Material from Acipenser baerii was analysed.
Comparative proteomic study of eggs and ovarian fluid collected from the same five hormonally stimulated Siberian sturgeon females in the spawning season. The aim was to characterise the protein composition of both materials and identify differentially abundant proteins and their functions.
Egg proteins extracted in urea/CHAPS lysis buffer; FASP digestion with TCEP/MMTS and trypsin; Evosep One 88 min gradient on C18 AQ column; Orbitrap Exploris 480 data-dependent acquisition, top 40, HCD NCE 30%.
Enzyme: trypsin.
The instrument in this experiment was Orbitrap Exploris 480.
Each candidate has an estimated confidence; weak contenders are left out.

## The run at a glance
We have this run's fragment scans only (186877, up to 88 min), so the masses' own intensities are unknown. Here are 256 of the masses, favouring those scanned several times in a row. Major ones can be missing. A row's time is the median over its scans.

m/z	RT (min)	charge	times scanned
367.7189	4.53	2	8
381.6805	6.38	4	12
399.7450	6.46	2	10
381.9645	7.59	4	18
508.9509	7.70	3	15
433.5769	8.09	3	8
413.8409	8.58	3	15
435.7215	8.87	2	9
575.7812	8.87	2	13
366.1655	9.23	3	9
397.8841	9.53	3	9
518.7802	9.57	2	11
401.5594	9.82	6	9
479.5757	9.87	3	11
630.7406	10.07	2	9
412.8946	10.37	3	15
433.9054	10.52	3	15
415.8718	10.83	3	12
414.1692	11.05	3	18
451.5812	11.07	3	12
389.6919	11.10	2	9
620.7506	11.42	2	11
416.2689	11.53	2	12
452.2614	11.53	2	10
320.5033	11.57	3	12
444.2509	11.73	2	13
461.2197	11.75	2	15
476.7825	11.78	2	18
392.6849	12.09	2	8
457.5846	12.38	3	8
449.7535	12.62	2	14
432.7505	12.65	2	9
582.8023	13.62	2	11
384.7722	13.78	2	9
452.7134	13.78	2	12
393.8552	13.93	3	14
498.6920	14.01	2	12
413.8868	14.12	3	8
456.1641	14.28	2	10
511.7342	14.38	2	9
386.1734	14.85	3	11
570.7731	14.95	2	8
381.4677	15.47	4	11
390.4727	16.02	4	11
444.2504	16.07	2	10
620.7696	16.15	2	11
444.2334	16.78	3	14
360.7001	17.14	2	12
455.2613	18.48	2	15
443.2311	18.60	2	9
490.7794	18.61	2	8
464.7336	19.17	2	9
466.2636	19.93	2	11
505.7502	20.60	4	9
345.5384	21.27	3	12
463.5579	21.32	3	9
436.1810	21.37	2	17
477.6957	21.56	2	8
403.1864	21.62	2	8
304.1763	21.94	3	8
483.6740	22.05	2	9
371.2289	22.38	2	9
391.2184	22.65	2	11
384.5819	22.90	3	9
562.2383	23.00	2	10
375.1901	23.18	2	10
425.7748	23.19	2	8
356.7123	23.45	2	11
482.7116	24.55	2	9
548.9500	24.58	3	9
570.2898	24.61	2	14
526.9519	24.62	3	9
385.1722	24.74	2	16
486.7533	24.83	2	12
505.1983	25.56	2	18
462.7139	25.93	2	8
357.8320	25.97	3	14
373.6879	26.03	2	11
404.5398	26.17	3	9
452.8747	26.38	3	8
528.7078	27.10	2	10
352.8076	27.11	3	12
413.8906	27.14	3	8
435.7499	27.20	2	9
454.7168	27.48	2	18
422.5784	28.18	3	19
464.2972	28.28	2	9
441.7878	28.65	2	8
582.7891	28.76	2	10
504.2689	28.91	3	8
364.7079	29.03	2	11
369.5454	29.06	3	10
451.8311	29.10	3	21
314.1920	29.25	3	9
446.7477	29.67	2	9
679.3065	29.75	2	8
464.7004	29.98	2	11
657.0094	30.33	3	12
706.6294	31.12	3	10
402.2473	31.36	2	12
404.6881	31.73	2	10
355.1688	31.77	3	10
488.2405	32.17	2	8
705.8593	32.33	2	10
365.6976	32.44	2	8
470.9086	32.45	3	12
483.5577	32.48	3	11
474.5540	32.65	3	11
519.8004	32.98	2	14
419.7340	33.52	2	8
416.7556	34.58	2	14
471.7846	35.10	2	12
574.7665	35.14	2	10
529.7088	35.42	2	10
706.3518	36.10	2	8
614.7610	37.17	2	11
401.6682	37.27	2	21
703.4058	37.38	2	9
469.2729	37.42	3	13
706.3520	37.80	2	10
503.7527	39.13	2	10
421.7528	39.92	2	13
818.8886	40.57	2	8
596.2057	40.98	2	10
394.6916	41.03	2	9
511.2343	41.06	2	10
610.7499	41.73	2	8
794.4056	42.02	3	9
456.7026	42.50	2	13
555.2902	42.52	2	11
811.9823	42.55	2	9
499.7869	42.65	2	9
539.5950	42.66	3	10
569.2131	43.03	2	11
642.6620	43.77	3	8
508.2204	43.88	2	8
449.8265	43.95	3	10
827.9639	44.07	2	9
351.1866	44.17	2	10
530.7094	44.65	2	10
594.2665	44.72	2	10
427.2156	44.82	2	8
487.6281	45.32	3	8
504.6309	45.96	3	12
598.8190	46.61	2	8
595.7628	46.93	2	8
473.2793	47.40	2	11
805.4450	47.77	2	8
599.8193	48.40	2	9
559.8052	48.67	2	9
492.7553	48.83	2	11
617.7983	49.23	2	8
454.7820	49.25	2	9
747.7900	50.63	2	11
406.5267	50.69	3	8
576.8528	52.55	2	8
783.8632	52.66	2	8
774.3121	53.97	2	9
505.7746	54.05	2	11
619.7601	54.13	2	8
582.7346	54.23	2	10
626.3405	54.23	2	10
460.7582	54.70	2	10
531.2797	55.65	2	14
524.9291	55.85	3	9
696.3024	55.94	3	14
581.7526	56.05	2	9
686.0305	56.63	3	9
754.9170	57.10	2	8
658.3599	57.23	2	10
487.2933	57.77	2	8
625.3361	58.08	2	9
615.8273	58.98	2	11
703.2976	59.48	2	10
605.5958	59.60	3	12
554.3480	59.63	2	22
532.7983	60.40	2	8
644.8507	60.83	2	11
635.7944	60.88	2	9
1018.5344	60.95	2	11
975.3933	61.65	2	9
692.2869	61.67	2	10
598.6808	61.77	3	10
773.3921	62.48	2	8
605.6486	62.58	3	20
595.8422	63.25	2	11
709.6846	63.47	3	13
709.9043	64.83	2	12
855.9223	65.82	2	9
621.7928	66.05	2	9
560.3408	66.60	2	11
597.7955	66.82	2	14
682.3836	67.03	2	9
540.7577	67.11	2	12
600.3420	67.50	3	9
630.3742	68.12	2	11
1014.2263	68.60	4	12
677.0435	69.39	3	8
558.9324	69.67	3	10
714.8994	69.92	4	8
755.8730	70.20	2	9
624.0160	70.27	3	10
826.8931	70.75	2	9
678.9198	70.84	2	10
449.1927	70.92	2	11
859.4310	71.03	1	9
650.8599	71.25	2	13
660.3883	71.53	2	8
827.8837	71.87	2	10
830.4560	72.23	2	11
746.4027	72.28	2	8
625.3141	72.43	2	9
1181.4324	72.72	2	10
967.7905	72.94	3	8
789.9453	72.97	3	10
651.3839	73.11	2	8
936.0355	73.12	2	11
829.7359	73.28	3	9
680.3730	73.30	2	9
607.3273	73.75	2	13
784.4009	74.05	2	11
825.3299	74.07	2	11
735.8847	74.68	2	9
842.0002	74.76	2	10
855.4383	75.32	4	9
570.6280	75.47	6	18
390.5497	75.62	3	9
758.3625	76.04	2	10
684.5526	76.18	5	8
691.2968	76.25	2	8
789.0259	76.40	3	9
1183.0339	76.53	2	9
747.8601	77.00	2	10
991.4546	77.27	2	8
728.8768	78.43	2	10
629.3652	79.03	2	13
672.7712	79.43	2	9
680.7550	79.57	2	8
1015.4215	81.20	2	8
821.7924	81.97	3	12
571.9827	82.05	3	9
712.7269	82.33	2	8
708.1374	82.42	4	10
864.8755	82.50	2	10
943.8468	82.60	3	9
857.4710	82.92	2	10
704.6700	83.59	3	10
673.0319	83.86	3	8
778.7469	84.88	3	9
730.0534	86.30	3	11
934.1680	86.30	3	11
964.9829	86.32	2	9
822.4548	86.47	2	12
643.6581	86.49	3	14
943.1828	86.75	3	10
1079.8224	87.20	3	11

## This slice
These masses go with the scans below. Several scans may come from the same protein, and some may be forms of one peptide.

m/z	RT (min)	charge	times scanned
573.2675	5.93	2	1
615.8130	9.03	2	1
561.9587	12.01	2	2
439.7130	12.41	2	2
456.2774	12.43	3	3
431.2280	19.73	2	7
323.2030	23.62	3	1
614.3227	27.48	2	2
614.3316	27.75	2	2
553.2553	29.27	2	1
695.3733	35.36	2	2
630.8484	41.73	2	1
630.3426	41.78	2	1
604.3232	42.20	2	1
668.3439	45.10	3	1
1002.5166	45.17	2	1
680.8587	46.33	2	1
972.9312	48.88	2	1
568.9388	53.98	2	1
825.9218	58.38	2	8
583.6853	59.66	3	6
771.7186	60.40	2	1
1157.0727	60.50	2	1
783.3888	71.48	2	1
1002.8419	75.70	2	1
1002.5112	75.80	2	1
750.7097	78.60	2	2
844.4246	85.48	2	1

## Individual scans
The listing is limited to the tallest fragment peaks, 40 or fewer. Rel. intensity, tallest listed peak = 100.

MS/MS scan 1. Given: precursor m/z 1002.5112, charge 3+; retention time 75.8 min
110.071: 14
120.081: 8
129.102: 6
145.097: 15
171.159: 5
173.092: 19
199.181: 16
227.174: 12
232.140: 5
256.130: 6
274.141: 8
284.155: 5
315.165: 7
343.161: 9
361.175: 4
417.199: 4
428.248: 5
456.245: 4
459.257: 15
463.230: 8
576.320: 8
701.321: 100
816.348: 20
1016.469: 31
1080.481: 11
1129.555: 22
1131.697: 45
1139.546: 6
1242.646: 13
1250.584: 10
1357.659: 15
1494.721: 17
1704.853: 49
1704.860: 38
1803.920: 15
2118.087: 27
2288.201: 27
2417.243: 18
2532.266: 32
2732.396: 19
Proposed sequence: TATSLDEGLSQVVPLHDIITVDPENEGR
Estimated probability: 99%
Source protein: Transmembrane protein 43 (EOD39_13709, A0A662YRB8, Acipenser ruthenus)
Identified fragments: y_6 (701.32); y_15 (1704.85); y_23 (2532.27); y_9 (1016.47); y_19 (2118.09); y_21 (2288.20); y_10 (1129.56); y_7 (816.35); y_25 (2732.40); b_2 (173.09); y_22 (2417.24); y_13 (1494.72); internal-II-CO (199.18); a_2 (145.10); y_12 (1357.66); y_16 (1803.92); imm. H (110.07); y_11 (1242.65); internal-II (227.17); b_4-H2O (343.16); internal-PLHD (463.23); b_3 (274.14); internal-SQV (315.17); b_3-H2O (256.13); internal-LSQV (428.25); y_2 (232.14); b_5-H2O (456.25); b_4 (361.18); internal-TSLD (417.20)

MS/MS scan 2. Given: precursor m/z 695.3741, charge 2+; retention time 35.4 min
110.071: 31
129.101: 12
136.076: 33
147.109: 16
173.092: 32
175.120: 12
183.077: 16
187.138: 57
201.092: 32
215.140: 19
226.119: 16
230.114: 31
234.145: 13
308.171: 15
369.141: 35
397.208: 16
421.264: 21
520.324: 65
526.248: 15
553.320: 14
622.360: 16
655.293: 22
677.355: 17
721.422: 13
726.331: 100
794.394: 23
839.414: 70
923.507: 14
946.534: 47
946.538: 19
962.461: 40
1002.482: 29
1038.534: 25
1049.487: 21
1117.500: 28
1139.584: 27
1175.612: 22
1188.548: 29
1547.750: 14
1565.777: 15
Proposed sequence: TLDNPQVALYQK
Estimated probability: 90%
Source protein: Hypoxia up-regulated protein 1 (hyou1, A0AAD8FVL6, Acipenser oxyrinchus)
Identified fragments: b_8 (839.41); y_8 (946.53); imm. Y (136.08); y_10 (1175.61); b_2 (215.14); y_5 (622.36); y_6 (721.42); y_1-H2O (129.10)

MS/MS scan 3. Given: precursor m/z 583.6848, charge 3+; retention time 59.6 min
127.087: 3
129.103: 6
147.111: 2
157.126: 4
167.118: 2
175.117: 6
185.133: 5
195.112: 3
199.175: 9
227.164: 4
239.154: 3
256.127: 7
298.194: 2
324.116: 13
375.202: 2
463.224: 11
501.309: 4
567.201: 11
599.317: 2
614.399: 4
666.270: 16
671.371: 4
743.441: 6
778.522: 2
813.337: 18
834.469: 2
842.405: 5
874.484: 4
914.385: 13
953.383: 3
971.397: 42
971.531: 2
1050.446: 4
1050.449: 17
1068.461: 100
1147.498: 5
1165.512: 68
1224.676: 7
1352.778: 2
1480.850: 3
Proposed sequence: IAIVKPGVPMEIVLNR
Estimated probability: 90%
Source protein: Hypoxia up-regulated protein 1 (hyou1, A0AAD8FVL6, Acipenser oxyrinchus)
Identified fragments: y_11 (1224.68); y_1 (175.12); y_6 (743.44); y_4 (501.31); y_5 (614.40); y_7 (874.48); b_2-H2O (167.12); y_8 (971.53); b_8 (778.52); y_12 (1352.78)

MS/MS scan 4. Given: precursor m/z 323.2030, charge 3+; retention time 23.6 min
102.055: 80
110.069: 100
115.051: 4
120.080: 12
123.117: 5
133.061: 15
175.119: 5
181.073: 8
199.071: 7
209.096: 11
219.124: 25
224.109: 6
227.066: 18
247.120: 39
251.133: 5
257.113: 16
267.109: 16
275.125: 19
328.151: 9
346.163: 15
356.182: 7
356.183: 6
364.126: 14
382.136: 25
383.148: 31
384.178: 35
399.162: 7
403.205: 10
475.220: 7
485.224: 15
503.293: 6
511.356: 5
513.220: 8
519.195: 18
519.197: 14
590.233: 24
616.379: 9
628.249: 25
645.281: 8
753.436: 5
Proposed sequence: LVHLSGALR as its M+2 isotope
Estimated probability: 75%
Other possibilities: anything else [25%]
Source protein: Transmembrane protein 43 (EOD39_13709, A0A662YRB8, Acipenser ruthenus), if the peptide is right
Identified fragments: imm. H (110.07); y_6 (616.38); y_5 (503.29); y_1 (175.12); y_7 (753.44)

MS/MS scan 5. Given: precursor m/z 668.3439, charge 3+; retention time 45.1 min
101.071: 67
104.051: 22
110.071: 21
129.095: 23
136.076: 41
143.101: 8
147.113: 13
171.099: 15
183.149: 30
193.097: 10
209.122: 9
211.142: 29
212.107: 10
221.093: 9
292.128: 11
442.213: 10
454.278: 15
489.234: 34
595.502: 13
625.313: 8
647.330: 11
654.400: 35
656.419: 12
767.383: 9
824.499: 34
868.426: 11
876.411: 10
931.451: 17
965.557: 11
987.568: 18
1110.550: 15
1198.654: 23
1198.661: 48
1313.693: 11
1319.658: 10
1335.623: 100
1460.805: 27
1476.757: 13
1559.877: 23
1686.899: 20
Proposed sequence: TSQPLYDPNYGISIHAVK
Estimated probability: 99%
Source protein: Transmembrane protein 43 (EOD39_13709, A0A662YRB8, Acipenser ruthenus)
Identified fragments: imm. Q (101.07); imm. Y (136.08); y_6 (654.40); y_8 (824.50); internal-PLYD (489.23); y_11 (1198.65); imm. H (110.07); y_15 (1686.90); y_9 (987.57); y_4 (454.28); y_13 (1476.76); y_1 (147.11); y_12 (1313.69)

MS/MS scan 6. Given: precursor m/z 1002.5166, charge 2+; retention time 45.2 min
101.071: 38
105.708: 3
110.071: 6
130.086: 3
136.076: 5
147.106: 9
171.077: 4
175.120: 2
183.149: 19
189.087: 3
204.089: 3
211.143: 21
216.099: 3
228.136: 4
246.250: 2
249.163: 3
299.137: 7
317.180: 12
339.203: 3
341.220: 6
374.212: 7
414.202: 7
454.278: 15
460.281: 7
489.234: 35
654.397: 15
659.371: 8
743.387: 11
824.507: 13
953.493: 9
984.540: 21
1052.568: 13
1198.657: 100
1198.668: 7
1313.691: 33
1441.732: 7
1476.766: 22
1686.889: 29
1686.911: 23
Proposed sequence: TSQPLYDPNYGISIHAVK as its M+1 isotope
Estimated probability: 99%
Source protein: Transmembrane protein 43 (EOD39_13709, A0A662YRB8, Acipenser ruthenus)
Identified fragments: y_11 (1198.66); imm. Q (101.07); internal-PLYD (489.23); y_12 (1313.69); y_15 (1686.89); y_13 (1476.77); internal-PL (211.14); internal-PL-CO (183.15); y_4 (454.28); y_6 (654.40); y_8 (824.51); b_3-H2O (299.14); internal-PLY (374.21); b_4 (414.20); imm. H (110.07); imm. Y (136.08); b_2-H2O (171.08); b_2 (189.09); internal-QPL (339.20); internal-SQ (216.10); y_1-NH3 (130.09)

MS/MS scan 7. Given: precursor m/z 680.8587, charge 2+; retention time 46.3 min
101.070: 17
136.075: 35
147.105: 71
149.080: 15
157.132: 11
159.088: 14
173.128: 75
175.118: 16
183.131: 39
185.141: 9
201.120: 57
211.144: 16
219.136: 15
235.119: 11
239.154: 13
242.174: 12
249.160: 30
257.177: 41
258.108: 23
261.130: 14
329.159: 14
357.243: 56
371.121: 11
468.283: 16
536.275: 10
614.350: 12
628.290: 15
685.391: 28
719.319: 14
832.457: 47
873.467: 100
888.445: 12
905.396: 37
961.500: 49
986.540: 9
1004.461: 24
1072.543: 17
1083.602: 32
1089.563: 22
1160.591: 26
Proposed sequence: SLAQEFAEQPIK
Estimated probability: 99%
Source protein: Hypoxia up-regulated protein 1 (hyou1, A0AAD8FVL6, Acipenser oxyrinchus)
Identified fragments: a_2 (173.13); b_2 (201.12); y_3 (357.24); y_8 (961.50); y_7 (832.46); y_6 (685.39); y_10 (1160.59); b_9 (1004.46); internal-QE (258.11); y_9 (1089.56); y_9-NH3 (1072.54); imm. Q (101.07); internal-PI (211.14); y_4-NH3 (468.28); y_5 (614.35); y_9-H2O^2 (536.28)

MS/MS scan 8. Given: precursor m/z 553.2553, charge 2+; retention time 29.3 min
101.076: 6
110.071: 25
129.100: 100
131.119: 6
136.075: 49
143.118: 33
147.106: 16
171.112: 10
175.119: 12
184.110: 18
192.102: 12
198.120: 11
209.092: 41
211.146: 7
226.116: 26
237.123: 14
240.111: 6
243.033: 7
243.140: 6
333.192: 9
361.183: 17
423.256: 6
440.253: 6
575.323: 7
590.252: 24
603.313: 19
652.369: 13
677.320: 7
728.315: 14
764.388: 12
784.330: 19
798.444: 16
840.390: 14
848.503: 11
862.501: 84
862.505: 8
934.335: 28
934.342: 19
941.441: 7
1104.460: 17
Proposed sequence: YTYNTEWK as its M+1 isotope
Estimated probability: 85%
Other possibilities: anything else [15%]
Source protein: Transmembrane protein 43 (EOD39_13709, A0A662YRB8, Acipenser ruthenus)
Identified fragments: imm. Y (136.08); y_6 (840.39); a_2 (237.12); y_2 (333.19); y_7 (941.44); y_5 (677.32)

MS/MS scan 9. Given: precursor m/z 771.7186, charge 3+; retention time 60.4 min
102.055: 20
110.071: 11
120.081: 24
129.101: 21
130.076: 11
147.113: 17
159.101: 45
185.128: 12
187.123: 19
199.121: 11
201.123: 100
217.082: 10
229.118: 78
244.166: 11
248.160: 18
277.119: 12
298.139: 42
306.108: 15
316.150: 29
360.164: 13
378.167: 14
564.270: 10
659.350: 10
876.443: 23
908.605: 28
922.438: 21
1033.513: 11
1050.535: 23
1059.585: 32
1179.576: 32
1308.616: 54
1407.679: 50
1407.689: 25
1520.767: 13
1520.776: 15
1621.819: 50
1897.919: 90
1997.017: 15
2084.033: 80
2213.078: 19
Proposed sequence: VESVFETIVEEKDEESTLTK as its M+1 isotope
Estimated probability: 99%
Source protein: Hypoxia up-regulated protein 1 (hyou1, A0AAD8FVL6, Acipenser oxyrinchus)
Identified fragments: a_2 (201.12); y_16 (1897.92); y_18 (2084.03); b_2 (229.12); y_11 (1308.62); y_14 (1621.82); b_3-H2O (298.14); y_10 (1179.58); b_3 (316.15); y_12 (1407.69); imm. F (120.08); y_9 (1050.54); y_8 (922.44); y_1-H2O (129.10); imm. E (102.06); y_19 (2213.08); y_2 (248.16); y_1 (147.11); y_17 (1997.02); internal-FET (378.17); y_13 (1520.77); internal-FE (277.12); y_9-NH3 (1033.51); internal-ES (217.08)

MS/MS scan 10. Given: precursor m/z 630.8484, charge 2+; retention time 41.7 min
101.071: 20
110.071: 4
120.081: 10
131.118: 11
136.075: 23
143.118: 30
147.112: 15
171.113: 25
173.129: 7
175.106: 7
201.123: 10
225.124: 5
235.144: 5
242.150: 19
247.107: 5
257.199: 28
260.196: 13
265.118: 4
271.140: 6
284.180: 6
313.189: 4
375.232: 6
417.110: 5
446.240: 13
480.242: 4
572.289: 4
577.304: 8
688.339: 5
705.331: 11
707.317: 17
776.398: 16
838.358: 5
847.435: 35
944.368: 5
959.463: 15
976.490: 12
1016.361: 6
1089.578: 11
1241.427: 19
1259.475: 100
Proposed sequence: AVLQAAQMADLK as its M+2 isotope
Estimated probability: 98%
Source protein: Hypoxia up-regulated protein 1 (hyou1, A0AAD8FVL6, Acipenser oxyrinchus)
Identified fragments: y_8 (847.44); a_2 (143.12); b_2 (171.11); imm. Q (101.07); y_7 (776.40); y_1 (147.11); y_2 (260.20); y_5 (577.30); internal-QAA (271.14); y_6-NH3 (688.34); internal-LQA (313.19)

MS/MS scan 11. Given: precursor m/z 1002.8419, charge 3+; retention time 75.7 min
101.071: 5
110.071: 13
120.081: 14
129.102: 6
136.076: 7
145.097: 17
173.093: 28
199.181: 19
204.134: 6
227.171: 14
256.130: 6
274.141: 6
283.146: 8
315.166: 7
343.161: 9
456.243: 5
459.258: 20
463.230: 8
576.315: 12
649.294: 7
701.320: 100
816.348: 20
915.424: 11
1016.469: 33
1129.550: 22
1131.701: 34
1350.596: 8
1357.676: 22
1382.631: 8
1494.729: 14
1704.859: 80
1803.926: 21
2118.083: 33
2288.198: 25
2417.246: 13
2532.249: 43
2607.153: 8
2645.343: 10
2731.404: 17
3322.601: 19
Proposed sequence: TATSLDEGLSQVVPLHDIITVDPENEGR as its M+1 isotope
Estimated probability: 99%
Source protein: Transmembrane protein 43 (EOD39_13709, A0A662YRB8, Acipenser ruthenus)
Identified fragments: y_6 (701.32); y_15 (1704.86); y_23 (2532.25); y_9 (1016.47); y_19 (2118.08); b_2 (173.09); y_21 (2288.20); y_10 (1129.55); y_12 (1357.68); y_16 (1803.93); y_7 (816.35); a_2 (145.10); y_13 (1494.73); y_22 (2417.25); imm. H (110.07); internal-PLHDI (576.32); y_8 (915.42); b_25 (2645.34); b_4-H2O (343.16); internal-PLHD (463.23); internal-SQV (315.17); b_3 (274.14); b_3-H2O (256.13); b_5-H2O (456.24); imm. Q (101.07)

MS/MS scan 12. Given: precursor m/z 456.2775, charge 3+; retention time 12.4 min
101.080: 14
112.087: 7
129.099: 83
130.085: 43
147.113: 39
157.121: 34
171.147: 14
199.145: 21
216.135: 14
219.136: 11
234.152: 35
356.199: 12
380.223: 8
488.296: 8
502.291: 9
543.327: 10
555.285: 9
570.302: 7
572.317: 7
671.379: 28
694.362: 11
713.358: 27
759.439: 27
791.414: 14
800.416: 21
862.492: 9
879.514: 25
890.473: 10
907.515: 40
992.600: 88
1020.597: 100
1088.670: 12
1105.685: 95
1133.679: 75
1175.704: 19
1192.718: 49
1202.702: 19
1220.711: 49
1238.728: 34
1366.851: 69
Proposed sequence: RPATERPVLLSK
Estimated probability: 99%
Source protein: a variant or close relative of Hypoxia up-regulated protein 1 (hyou1, A0AAD8FVL6, Acipenser oxyrinchus)
Identified fragments: b_9 (1020.60); a_10 (1105.69); a_9 (992.60); b_10 (1133.68); b_11 (1220.71); y_11-H2O (1192.72); y_1-NH3 (130.09); b_8 (907.52); y_1 (147.11); a_8 (879.51); b_11-H2O (1202.70); b_7-NH3 (791.41); y_2-H2O (216.14); b_6^2 (356.20); b_6-NH3 (694.36); b_9-NH3^2 (502.29); b_5 (555.29); imm. R-NH3 (112.09)

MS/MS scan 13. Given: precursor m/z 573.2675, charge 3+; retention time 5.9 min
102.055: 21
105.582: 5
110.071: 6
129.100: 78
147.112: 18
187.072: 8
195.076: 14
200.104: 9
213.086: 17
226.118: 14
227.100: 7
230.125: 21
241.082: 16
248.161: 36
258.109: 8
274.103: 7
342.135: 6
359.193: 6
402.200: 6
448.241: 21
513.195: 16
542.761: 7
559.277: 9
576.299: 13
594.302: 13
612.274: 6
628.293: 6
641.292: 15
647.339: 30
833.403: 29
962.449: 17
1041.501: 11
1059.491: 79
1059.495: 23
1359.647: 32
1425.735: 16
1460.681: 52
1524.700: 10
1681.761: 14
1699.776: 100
Proposed sequence: QETGDKPEGEAQAETK
Estimated probability: 99%
Source protein: Hypoxia up-regulated protein 1 (hyou1, A0AAD8FVL6, Acipenser oxyrinchus)
Identified fragments: y_14 (1460.68); y_2 (248.16); y_13 (1359.65); y_6 (647.34); y_8 (833.40); y_10 (1059.50); imm. E (102.06); y_4 (448.24); y_1 (147.11); y_9 (962.45); b_2-NH3 (241.08); b_5-H2O (513.20); b_6-H2O (641.29); y_5 (576.30); y_11^2 (594.30); y_10-H2O (1041.50); y_5-NH3 (559.28); internal-AQ (200.10); internal-EG (187.07); b_2 (258.11); internal-TGD (274.10); internal-TGDK (402.20); y_3-H2O (359.19); b_3-NH3 (342.14)

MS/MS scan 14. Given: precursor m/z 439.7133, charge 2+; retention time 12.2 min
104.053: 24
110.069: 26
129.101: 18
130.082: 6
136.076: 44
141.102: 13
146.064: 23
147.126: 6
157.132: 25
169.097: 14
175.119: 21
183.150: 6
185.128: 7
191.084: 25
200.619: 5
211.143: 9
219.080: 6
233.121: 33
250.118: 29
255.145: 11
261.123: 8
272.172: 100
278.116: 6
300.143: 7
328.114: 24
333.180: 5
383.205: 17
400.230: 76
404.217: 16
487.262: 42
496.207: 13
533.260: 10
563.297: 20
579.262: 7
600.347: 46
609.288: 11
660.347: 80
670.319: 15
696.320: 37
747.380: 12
Proposed sequence: MSPYPQR
Estimated probability: 98%
Source protein: Hypoxia up-regulated protein 1 (hyou1, A0AAD8FVL6, Acipenser oxyrinchus)
Identified fragments: y_5 (660.35); y_3 (400.23); imm. Y (136.08); a_2 (191.08); imm. M (104.05); y_1 (175.12); y_4 (563.30); y_3-NH3 (383.21); y_6 (747.38); b_2 (219.08)

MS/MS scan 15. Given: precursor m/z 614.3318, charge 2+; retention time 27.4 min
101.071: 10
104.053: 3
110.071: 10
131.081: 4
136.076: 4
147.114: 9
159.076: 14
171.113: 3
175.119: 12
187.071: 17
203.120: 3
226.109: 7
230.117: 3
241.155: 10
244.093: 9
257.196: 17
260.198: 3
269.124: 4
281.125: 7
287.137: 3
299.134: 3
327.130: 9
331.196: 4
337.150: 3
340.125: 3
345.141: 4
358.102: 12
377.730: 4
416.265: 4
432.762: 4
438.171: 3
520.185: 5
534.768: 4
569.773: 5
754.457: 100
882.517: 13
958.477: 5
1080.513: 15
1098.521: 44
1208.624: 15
Proposed sequence: DAGTQPQLQIR as its M+1 isotope
Estimated probability: 99%
Source protein: Hypoxia up-regulated protein 1 (hyou1, A0AAD8FVL6, Acipenser oxyrinchus)
Identified fragments: y_6 (754.46); b_2 (187.07); a_2 (159.08); y_7 (882.52); y_1 (175.12); imm. Q (101.07); b_4-H2O (327.13); b_3 (244.09); b_4 (345.14); y_6^2 (377.73); internal-GTQ-H2O (269.12); y_3 (416.27); internal-GTQ (287.14)

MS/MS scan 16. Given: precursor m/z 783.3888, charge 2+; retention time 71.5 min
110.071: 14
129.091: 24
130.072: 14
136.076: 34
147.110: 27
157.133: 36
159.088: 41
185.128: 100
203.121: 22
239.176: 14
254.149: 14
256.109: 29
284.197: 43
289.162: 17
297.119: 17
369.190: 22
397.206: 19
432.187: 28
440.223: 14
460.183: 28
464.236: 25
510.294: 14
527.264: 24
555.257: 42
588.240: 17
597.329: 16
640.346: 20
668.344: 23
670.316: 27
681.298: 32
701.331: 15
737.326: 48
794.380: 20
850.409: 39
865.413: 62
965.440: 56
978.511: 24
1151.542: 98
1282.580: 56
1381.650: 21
Proposed sequence: IAVMSVDLGSEWMK
Estimated probability: 99%
Source protein: Hypoxia up-regulated protein 1 (hyou1, A0AAD8FVL6, Acipenser oxyrinchus)
Identified fragments: b_2 (185.13); y_10 (1151.54); y_8 (965.44); y_11 (1282.58); y_6 (737.33); b_3 (284.20); y_7 (850.41); a_2 (157.13); internal-GSEW (460.18); y_3 (464.24); y_12 (1381.65)

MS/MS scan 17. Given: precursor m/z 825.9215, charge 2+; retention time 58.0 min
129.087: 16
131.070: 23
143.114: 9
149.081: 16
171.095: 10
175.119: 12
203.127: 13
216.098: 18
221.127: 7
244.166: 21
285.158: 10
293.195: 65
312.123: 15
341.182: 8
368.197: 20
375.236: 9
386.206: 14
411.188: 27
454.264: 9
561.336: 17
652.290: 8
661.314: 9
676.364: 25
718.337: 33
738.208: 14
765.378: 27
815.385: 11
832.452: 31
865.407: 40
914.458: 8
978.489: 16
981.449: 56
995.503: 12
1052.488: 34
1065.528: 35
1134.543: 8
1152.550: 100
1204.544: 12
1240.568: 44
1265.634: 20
Proposed sequence: LGNTISSLFGGGSSEPK
Estimated probability: 99%
Source protein: Hypoxia up-regulated protein 1 (hyou1, A0AAD8FVL6, Acipenser oxyrinchus)
Identified fragments: y_12 (1152.55); y_9 (865.41); y_11 (1065.53); y_8 (718.34); y_2 (244.17); y_13 (1265.63); b_4-H2O (368.20); y_10 (978.49); b_4 (386.21); b_3 (285.16); y_7 (661.31); y_12-H2O (1134.54)

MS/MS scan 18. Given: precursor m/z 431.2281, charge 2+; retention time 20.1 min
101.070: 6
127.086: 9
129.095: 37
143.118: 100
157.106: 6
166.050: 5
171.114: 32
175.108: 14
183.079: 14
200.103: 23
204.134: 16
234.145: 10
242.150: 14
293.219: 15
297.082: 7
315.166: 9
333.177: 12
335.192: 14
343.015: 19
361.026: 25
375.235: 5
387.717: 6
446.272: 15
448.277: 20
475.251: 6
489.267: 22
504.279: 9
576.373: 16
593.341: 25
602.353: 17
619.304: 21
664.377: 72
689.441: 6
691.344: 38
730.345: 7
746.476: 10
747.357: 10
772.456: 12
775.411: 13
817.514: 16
Proposed sequence: LQDLTDR as its M+1 isotope
Estimated probability: 65%
Other possibilities: anything else [35%]
Source protein: Hypoxia up-regulated protein 1 (hyou1, A0AAD8FVL6, Acipenser oxyrinchus), if the peptide is right
Identified fragments: y_5 (619.30); b_2 (242.15); y_6 (747.36); y_4 (504.28); y_6-NH3 (730.35); imm. Q (101.07)

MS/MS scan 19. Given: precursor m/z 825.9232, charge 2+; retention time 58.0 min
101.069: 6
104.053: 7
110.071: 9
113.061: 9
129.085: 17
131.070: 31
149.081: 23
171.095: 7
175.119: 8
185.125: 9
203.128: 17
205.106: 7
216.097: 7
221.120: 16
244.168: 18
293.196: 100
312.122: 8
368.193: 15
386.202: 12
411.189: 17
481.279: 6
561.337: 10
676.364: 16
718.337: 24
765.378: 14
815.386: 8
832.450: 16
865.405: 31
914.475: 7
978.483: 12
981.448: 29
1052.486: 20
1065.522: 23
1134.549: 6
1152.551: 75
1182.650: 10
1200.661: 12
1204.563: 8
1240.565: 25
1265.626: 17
The same precursor as scan 17 and at about the same time. Shared peaks include that scan's b_4, y_2, y_8, y_9, y_10, y_11, y_12 and y_13.
Proposed sequence: LGNTISSLFGGGSSEPK
Estimated probability: 90%
Source protein: Hypoxia up-regulated protein 1 (hyou1, A0AAD8FVL6, Acipenser oxyrinchus)
Identified fragments: y_12 (1152.55); y_9 (865.41); y_8 (718.34); y_11 (1065.52); y_2 (244.17); y_13 (1265.63); b_4-H2O (368.19); b_4 (386.20); y_10 (978.48); b_5-H2O (481.28); y_12-H2O (1134.55)

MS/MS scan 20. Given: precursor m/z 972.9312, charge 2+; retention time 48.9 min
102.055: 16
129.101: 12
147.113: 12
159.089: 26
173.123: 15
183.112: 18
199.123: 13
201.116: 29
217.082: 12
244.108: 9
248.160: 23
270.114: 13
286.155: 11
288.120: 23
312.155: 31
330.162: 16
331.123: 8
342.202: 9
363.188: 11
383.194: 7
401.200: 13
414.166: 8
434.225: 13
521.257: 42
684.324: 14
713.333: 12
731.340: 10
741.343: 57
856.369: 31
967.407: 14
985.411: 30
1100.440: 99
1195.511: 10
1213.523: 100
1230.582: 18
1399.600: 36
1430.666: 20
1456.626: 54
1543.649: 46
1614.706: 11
Proposed sequence: LSEASGWLDEDGYSADTK as its M+1 isotope
Estimated probability: 99%
Source protein: Hypoxia up-regulated protein 1 (hyou1, A0AAD8FVL6, Acipenser oxyrinchus)
Identified fragments: y_11 (1213.52); y_10 (1100.44); y_7 (741.34); y_13 (1456.63); y_14 (1543.65); y_5 (521.26); y_12 (1399.60); y_8 (856.37); b_3-H2O (312.16); y_9 (985.41); y_2 (248.16); internal-SEA (288.12); b_2-H2O (183.11); b_3 (330.16); imm. E (102.06); y_9-H2O (967.41); y_6 (684.32); b_4 (401.20); y_4 (434.23); y_1-H2O (129.10); internal-SE (217.08); b_7-H2O (713.33); y_1 (147.11); y_3 (363.19); y_15 (1614.71); b_7 (731.34); y_11-H2O (1195.51); internal-GW (244.11); b_4-H2O (383.19)

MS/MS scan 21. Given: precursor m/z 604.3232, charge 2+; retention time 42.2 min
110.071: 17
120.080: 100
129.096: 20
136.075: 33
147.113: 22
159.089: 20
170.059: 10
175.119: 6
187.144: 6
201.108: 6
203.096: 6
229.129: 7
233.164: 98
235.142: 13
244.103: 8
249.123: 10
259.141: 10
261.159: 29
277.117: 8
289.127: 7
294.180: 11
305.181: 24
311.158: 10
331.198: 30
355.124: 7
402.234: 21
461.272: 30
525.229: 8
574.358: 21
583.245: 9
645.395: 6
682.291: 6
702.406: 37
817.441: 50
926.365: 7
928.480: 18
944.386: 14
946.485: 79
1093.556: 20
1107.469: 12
Proposed sequence: LFEDGALGVSAK as its M+1 isotope
Estimated probability: 99%
Source protein: Hypoxia up-regulated protein 1 (hyou1, A0AAD8FVL6, Acipenser oxyrinchus)
Identified fragments: imm. F (120.08); a_2 (233.16); y_10 (946.49); y_9 (817.44); y_8 (702.41); y_5 (461.27); b_2 (261.16); y_3 (305.18); y_1 (147.11); y_6 (574.36); y_11 (1093.56); y_10-H2O (928.48); internal-FE-CO (249.12); internal-FE (277.12); y_7 (645.40)

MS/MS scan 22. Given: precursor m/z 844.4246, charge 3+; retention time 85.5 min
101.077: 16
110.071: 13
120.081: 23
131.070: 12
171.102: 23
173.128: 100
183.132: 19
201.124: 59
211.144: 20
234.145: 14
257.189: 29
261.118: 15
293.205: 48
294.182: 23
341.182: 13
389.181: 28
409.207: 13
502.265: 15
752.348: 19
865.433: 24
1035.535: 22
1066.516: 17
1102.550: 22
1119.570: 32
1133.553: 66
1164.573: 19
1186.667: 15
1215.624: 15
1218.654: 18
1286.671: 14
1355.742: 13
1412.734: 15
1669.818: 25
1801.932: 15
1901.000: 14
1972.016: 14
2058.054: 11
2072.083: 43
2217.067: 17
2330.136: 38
Proposed sequence: TVLSANVDHMAQVEGLLDDIDFK as its M+1 isotope
Estimated probability: 90%
Source protein: a variant or close relative of Hypoxia up-regulated protein 1 (hyou1, A0AAD8FVL6, Acipenser oxyrinchus)
Identified fragments: a_2 (173.13); b_2 (201.12); y_21 (2330.14); y_7 (865.43); y_2 (294.18); imm. F (120.08); y_9 (1035.54); y_6 (752.35); y_10 (1164.57); y_20 (2217.07); y_3 (409.21); imm. H (110.07)

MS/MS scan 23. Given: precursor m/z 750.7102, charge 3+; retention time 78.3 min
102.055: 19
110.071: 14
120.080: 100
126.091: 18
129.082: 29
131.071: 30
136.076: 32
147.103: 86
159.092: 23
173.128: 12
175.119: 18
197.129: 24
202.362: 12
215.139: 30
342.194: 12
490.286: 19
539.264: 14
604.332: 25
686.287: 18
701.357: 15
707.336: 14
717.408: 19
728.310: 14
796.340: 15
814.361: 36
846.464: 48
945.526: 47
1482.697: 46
Proposed sequence: QIAEDEQIFTEVELNTLEK as its M+1 isotope
Estimated probability: 90%
Source protein: Hypoxia up-regulated protein 1 (hyou1, A0AAD8FVL6, Acipenser oxyrinchus)
Identified fragments: imm. F (120.08); y_7 (846.46); y_8 (945.53); b_7 (814.36); internal-TL (215.14); y_5 (604.33); internal-TL-H2O (197.13); y_4 (490.29); imm. E (102.06); y_6 (717.41); b_6 (686.29); b_7-H2O (796.34)

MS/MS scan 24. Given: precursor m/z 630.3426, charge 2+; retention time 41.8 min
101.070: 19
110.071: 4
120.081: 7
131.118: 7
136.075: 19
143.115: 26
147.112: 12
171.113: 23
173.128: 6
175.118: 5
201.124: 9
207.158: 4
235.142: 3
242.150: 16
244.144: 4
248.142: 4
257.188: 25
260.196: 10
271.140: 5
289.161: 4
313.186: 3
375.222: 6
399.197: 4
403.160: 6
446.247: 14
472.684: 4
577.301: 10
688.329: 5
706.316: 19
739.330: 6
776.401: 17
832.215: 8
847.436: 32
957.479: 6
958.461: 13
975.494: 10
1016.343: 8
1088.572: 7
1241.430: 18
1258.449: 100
Proposed sequence: AVLQAAQMADLK as its M+1 isotope
Estimated probability: 99%
Source protein: Hypoxia up-regulated protein 1 (hyou1, A0AAD8FVL6, Acipenser oxyrinchus)
Identified fragments: y_8 (847.44); b_2 (171.11); imm. Q (101.07); y_7 (776.40); y_9-NH3 (958.46); y_1 (147.11); y_5 (577.30); y_2 (260.20); y_9 (975.49); y_10 (1088.57); y_9-H2O (957.48); y_3 (375.22); internal-QAA (271.14); y_6-NH3 (688.33); internal-QAAQ (399.20); internal-LQA (313.19)

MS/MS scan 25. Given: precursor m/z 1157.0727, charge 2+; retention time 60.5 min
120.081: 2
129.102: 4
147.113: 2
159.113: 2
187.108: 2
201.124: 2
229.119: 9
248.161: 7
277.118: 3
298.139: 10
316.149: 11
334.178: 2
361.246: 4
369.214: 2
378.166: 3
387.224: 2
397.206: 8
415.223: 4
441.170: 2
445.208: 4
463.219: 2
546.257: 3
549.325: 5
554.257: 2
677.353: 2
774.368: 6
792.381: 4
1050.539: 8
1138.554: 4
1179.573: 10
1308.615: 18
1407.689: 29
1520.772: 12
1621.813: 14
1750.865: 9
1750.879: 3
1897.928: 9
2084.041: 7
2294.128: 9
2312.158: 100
Proposed sequence: VESVFETIVEEKDEESTLTK as its M+1 isotope
Estimated probability: 99%
Source protein: Hypoxia up-regulated protein 1 (hyou1, A0AAD8FVL6, Acipenser oxyrinchus)
Identified fragments: precursor (2312.16); y_12 (1407.69); y_11 (1308.62); y_14 (1621.81); y_13 (1520.77); b_3 (316.15); b_3-H2O (298.14); y_10 (1179.57); b_2 (229.12); y_16 (1897.93); y_15 (1750.87); b_4-H2O (397.21); y_9 (1050.54); y_2 (248.16); y_18 (2084.04); b_7-H2O (774.37); y_5 (549.33); b_7 (792.38); y_3 (361.25); b_4 (415.22); y_1-H2O (129.10); internal-FE (277.12); internal-FET (378.17); a_2 (201.12); y_1 (147.11); internal-SVF (334.18); internal-ESVF (463.22); internal-SV-CO (159.11); a_4 (387.22); imm. F (120.08); internal-SV (187.11)

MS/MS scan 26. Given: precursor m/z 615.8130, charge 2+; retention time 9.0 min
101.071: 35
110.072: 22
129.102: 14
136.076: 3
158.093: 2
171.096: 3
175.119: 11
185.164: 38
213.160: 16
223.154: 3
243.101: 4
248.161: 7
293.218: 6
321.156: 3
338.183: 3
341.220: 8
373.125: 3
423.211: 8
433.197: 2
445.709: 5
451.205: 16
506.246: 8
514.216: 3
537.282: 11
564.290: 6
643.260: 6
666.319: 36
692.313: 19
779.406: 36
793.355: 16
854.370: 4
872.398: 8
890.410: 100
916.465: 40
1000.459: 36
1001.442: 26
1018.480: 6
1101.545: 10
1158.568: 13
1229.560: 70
Proposed sequence: VIQPTGEEETK
Estimated probability: 99%
Source protein: Hypoxia up-regulated protein 1 (hyou1, A0AAD8FVL6, Acipenser oxyrinchus)
Identified fragments: y_8 (890.41); a_2 (185.16); y_9-H2O (1000.46); imm. Q (101.07); y_9-NH3 (1001.44); y_6 (692.31); b_2 (213.16); y_7 (793.36); y_1-H2O (129.10); b_3 (341.22); y_4 (506.25); y_8-H2O (872.40); y_2 (248.16); internal-PTGEEE (643.26); y_9 (1018.48); y_8^2 (445.71); internal-PTGEE (514.22)

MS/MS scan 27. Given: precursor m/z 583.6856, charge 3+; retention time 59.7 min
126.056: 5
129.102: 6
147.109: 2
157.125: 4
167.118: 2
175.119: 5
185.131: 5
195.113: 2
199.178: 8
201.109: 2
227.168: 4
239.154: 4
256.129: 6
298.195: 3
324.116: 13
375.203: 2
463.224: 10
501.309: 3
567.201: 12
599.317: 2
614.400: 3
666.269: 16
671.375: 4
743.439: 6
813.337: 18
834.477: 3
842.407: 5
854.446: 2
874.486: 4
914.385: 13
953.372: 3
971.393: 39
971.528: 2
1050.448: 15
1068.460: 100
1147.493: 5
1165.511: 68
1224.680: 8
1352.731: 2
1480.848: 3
Same precursor as scan 3 and at about the same time. Shared peaks include that scan's y_1, y_4, y_5, y_6, y_7, y_8 and y_11.
Proposed sequence: IAIVKPGVPMEIVLNR
Estimated probability: 90%
Source protein: Hypoxia up-regulated protein 1 (hyou1, A0AAD8FVL6, Acipenser oxyrinchus)
Identified fragments: y_11 (1224.68); y_6 (743.44); b_2 (185.13); y_1 (175.12); y_7 (874.49); y_5 (614.40); y_4 (501.31); b_2-H2O (167.12); y_8 (971.53)

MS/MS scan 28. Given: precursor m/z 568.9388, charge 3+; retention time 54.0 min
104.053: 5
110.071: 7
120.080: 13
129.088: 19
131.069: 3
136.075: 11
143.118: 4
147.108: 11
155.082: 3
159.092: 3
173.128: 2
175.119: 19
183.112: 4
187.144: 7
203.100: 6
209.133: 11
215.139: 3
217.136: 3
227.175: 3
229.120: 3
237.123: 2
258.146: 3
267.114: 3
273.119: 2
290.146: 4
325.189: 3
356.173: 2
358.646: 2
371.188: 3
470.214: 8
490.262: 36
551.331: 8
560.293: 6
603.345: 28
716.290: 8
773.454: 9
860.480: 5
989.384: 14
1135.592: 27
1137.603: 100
Proposed sequence: AHFNMDESGLLSLDR
Estimated probability: 99%
Source protein: Hypoxia up-regulated protein 1 (hyou1, A0AAD8FVL6, Acipenser oxyrinchus)
Identified fragments: y_4 (490.26); y_5 (603.35); y_1 (175.12); b_9 (989.38); imm. F (120.08); y_7 (773.45); b_6 (716.29); b_4 (470.21); imm. H (110.07); y_8 (860.48); imm. M (104.05); y_2 (290.15); internal-SGL (258.15); b_3 (356.17); b_6^2 (358.65); y_2-NH3 (273.12); y_4-NH3^2 (237.12)

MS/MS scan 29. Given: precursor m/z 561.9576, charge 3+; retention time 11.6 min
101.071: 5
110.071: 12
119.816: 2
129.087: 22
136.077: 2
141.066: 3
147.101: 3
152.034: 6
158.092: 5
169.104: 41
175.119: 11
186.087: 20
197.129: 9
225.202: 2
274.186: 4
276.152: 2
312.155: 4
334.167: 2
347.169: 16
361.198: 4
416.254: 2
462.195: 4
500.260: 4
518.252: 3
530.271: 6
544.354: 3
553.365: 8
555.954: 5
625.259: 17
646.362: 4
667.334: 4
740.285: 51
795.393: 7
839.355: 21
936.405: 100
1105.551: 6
Proposed sequence: RFPEHQLEKDEVR as its M+1 isotope
Estimated probability: 95%
Source protein: Hypoxia up-regulated protein 1 (hyou1, A0AAD8FVL6, Acipenser oxyrinchus)
Identified fragments: imm. H (110.07); y_1 (175.12); b_6 (795.39); b_4 (530.27); precursor-NH3^3 (555.95); imm. Q (101.07); y_1-NH3 (158.09); y_8-NH3^2 (500.26); b_5 (667.33); y_2 (274.19); y_5 (646.36); y_4 (518.25); b_5^2 (334.17)

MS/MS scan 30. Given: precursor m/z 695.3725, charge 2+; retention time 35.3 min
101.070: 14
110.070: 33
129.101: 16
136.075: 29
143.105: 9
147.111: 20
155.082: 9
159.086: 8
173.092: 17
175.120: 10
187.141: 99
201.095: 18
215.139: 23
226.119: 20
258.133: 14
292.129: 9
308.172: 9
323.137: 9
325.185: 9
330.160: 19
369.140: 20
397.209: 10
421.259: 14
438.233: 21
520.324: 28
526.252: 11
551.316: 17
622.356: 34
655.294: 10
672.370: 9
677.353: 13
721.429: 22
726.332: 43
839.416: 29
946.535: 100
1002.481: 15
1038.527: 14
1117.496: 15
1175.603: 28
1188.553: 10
Same precursor as scan 2 and at about the same time. Recurring here: scan 2's b_2, b_8, y_5, y_6, y_8 and y_10.
Proposed sequence: TLDNPQVALYQK
Estimated probability: 99%
Source protein: Hypoxia up-regulated protein 1 (hyou1, A0AAD8FVL6, Acipenser oxyrinchus)
Identified fragments: y_8 (946.54); a_2 (187.14); y_5 (622.36); imm. Y (136.08); b_8 (839.42); y_10 (1175.60); b_2 (215.14); y_6 (721.43); y_3 (438.23); y_1 (147.11); internal-PQ (226.12); b_3 (330.16); y_4 (551.32); y_1-H2O (129.10); imm. Q (101.07); internal-YQ (292.13); internal-PQVALY (672.37); internal-PQV (325.19)

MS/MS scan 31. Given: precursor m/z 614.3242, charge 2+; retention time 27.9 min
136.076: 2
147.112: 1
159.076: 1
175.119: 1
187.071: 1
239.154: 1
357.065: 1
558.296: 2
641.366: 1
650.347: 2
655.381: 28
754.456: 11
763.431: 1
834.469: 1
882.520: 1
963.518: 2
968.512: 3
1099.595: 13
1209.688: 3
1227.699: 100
Proposed sequence: DAGTQPQLQIR as its M+1 isotope
Estimated probability: 75%
Other possibilities: anything else [25%]
Source protein: Hypoxia up-regulated protein 1 (hyou1, A0AAD8FVL6, Acipenser oxyrinchus), if the peptide is right
Identified fragments: y_6 (754.46); y_1 (175.12); a_2 (159.08); b_2 (187.07); y_7 (882.52)

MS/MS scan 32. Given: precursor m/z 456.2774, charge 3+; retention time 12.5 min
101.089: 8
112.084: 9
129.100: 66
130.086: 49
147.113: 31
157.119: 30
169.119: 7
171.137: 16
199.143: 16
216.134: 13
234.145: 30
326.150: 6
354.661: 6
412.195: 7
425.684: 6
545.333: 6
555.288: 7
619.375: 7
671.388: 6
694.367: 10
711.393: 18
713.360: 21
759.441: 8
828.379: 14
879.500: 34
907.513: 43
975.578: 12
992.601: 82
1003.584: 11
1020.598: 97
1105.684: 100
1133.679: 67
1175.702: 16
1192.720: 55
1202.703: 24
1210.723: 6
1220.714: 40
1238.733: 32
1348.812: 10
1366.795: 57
Same precursor as scan 12 and at about the same time. Shared peaks include scan 12's b_5, b_8, b_9, b_10, b_11 and y_1.
Proposed sequence: RPATERPVLLSK
Estimated probability: 99%
Source protein: a variant or close relative of Hypoxia up-regulated protein 1 (hyou1, A0AAD8FVL6, Acipenser oxyrinchus)
Identified fragments: a_10 (1105.68); b_9 (1020.60); a_9 (992.60); b_10 (1133.68); y_11-H2O (1192.72); y_1-NH3 (130.09); b_8 (907.51); b_11 (1220.71); y_1 (147.11); y_2 (234.15); b_11-H2O (1202.70); b_6 (711.39); y_2-H2O (216.13); b_6-NH3 (694.37); b_5 (555.29); y_11 (1210.72)

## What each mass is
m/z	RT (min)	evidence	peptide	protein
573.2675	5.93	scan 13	QETGDKPEGEAQAETK	hyou1
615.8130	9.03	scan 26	VIQPTGEEETK	hyou1
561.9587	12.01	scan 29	RFPEHQLEKDEVR as its M+1 isotope	hyou1
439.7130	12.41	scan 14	MSPYPQR	hyou1
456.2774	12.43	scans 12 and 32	RPATERPVLLSK	a variant or close relative of hyou1
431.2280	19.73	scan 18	LQDLTDR as its M+1 isotope (uncertain)	hyou1, if the peptide is right
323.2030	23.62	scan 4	LVHLSGALR as its M+2 isotope (uncertain)	Transmembrane protein 43 (A0A662YRB8), if the peptide is right
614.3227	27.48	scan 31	DAGTQPQLQIR as its M+1 isotope (uncertain)	hyou1, if the peptide is right
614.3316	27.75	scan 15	DAGTQPQLQIR as its M+1 isotope	hyou1
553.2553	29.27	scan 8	YTYNTEWK as its M+1 isotope	Transmembrane protein 43 (A0A662YRB8)
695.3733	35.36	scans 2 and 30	TLDNPQVALYQK	hyou1
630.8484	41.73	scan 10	AVLQAAQMADLK as its M+2 isotope	hyou1
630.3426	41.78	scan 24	AVLQAAQMADLK as its M+1 isotope	hyou1
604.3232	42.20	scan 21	LFEDGALGVSAK as its M+1 isotope	hyou1
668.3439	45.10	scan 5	TSQPLYDPNYGISIHAVK	Transmembrane protein 43 (A0A662YRB8)
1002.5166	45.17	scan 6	TSQPLYDPNYGISIHAVK as its M+1 isotope	Transmembrane protein 43 (A0A662YRB8)
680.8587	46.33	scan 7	SLAQEFAEQPIK	hyou1
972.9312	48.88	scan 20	LSEASGWLDEDGYSADTK as its M+1 isotope	hyou1
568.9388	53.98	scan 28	AHFNMDESGLLSLDR	hyou1
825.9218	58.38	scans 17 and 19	LGNTISSLFGGGSSEPK	hyou1
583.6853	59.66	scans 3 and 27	IAIVKPGVPMEIVLNR	hyou1
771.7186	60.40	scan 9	VESVFETIVEEKDEESTLTK as its M+1 isotope	hyou1
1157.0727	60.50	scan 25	VESVFETIVEEKDEESTLTK as its M+1 isotope	hyou1
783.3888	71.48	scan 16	IAVMSVDLGSEWMK	hyou1
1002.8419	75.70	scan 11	TATSLDEGLSQVVPLHDIITVDPENEGR as its M+1 isotope	Transmembrane protein 43 (A0A662YRB8)
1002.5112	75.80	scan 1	TATSLDEGLSQVVPLHDIITVDPENEGR	Transmembrane protein 43 (A0A662YRB8)
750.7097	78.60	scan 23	QIAEDEQIFTEVELNTLEK as its M+1 isotope	hyou1
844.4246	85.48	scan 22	TVLSANVDHMAQVEGLLDDIDFK as its M+1 isotope	a variant or close relative of hyou1

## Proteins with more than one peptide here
- Scans 1, 5, 6, 8 and 11: 3 peptides of Transmembrane protein 43 (EOD39_13709, A0A662YRB8, Acipenser ruthenus). These scans cover residues 79-106, 116-133 and 164-171 of its 419 residues. Scan 4 may belong here too.
- Scans 2, 3, 7, 9, 10, 12, 13, 14, 15, 16, 17, 19, 20, 21, 22, 23, 24, 25, 26, 27, 28, 29, 30 and 32: 18 peptides of Hypoxia up-regulated protein 1 (hyou1, A0AAD8FVL6, Acipenser oxyrinchus) or of its close relatives. Scans 18 and 31 may belong here too.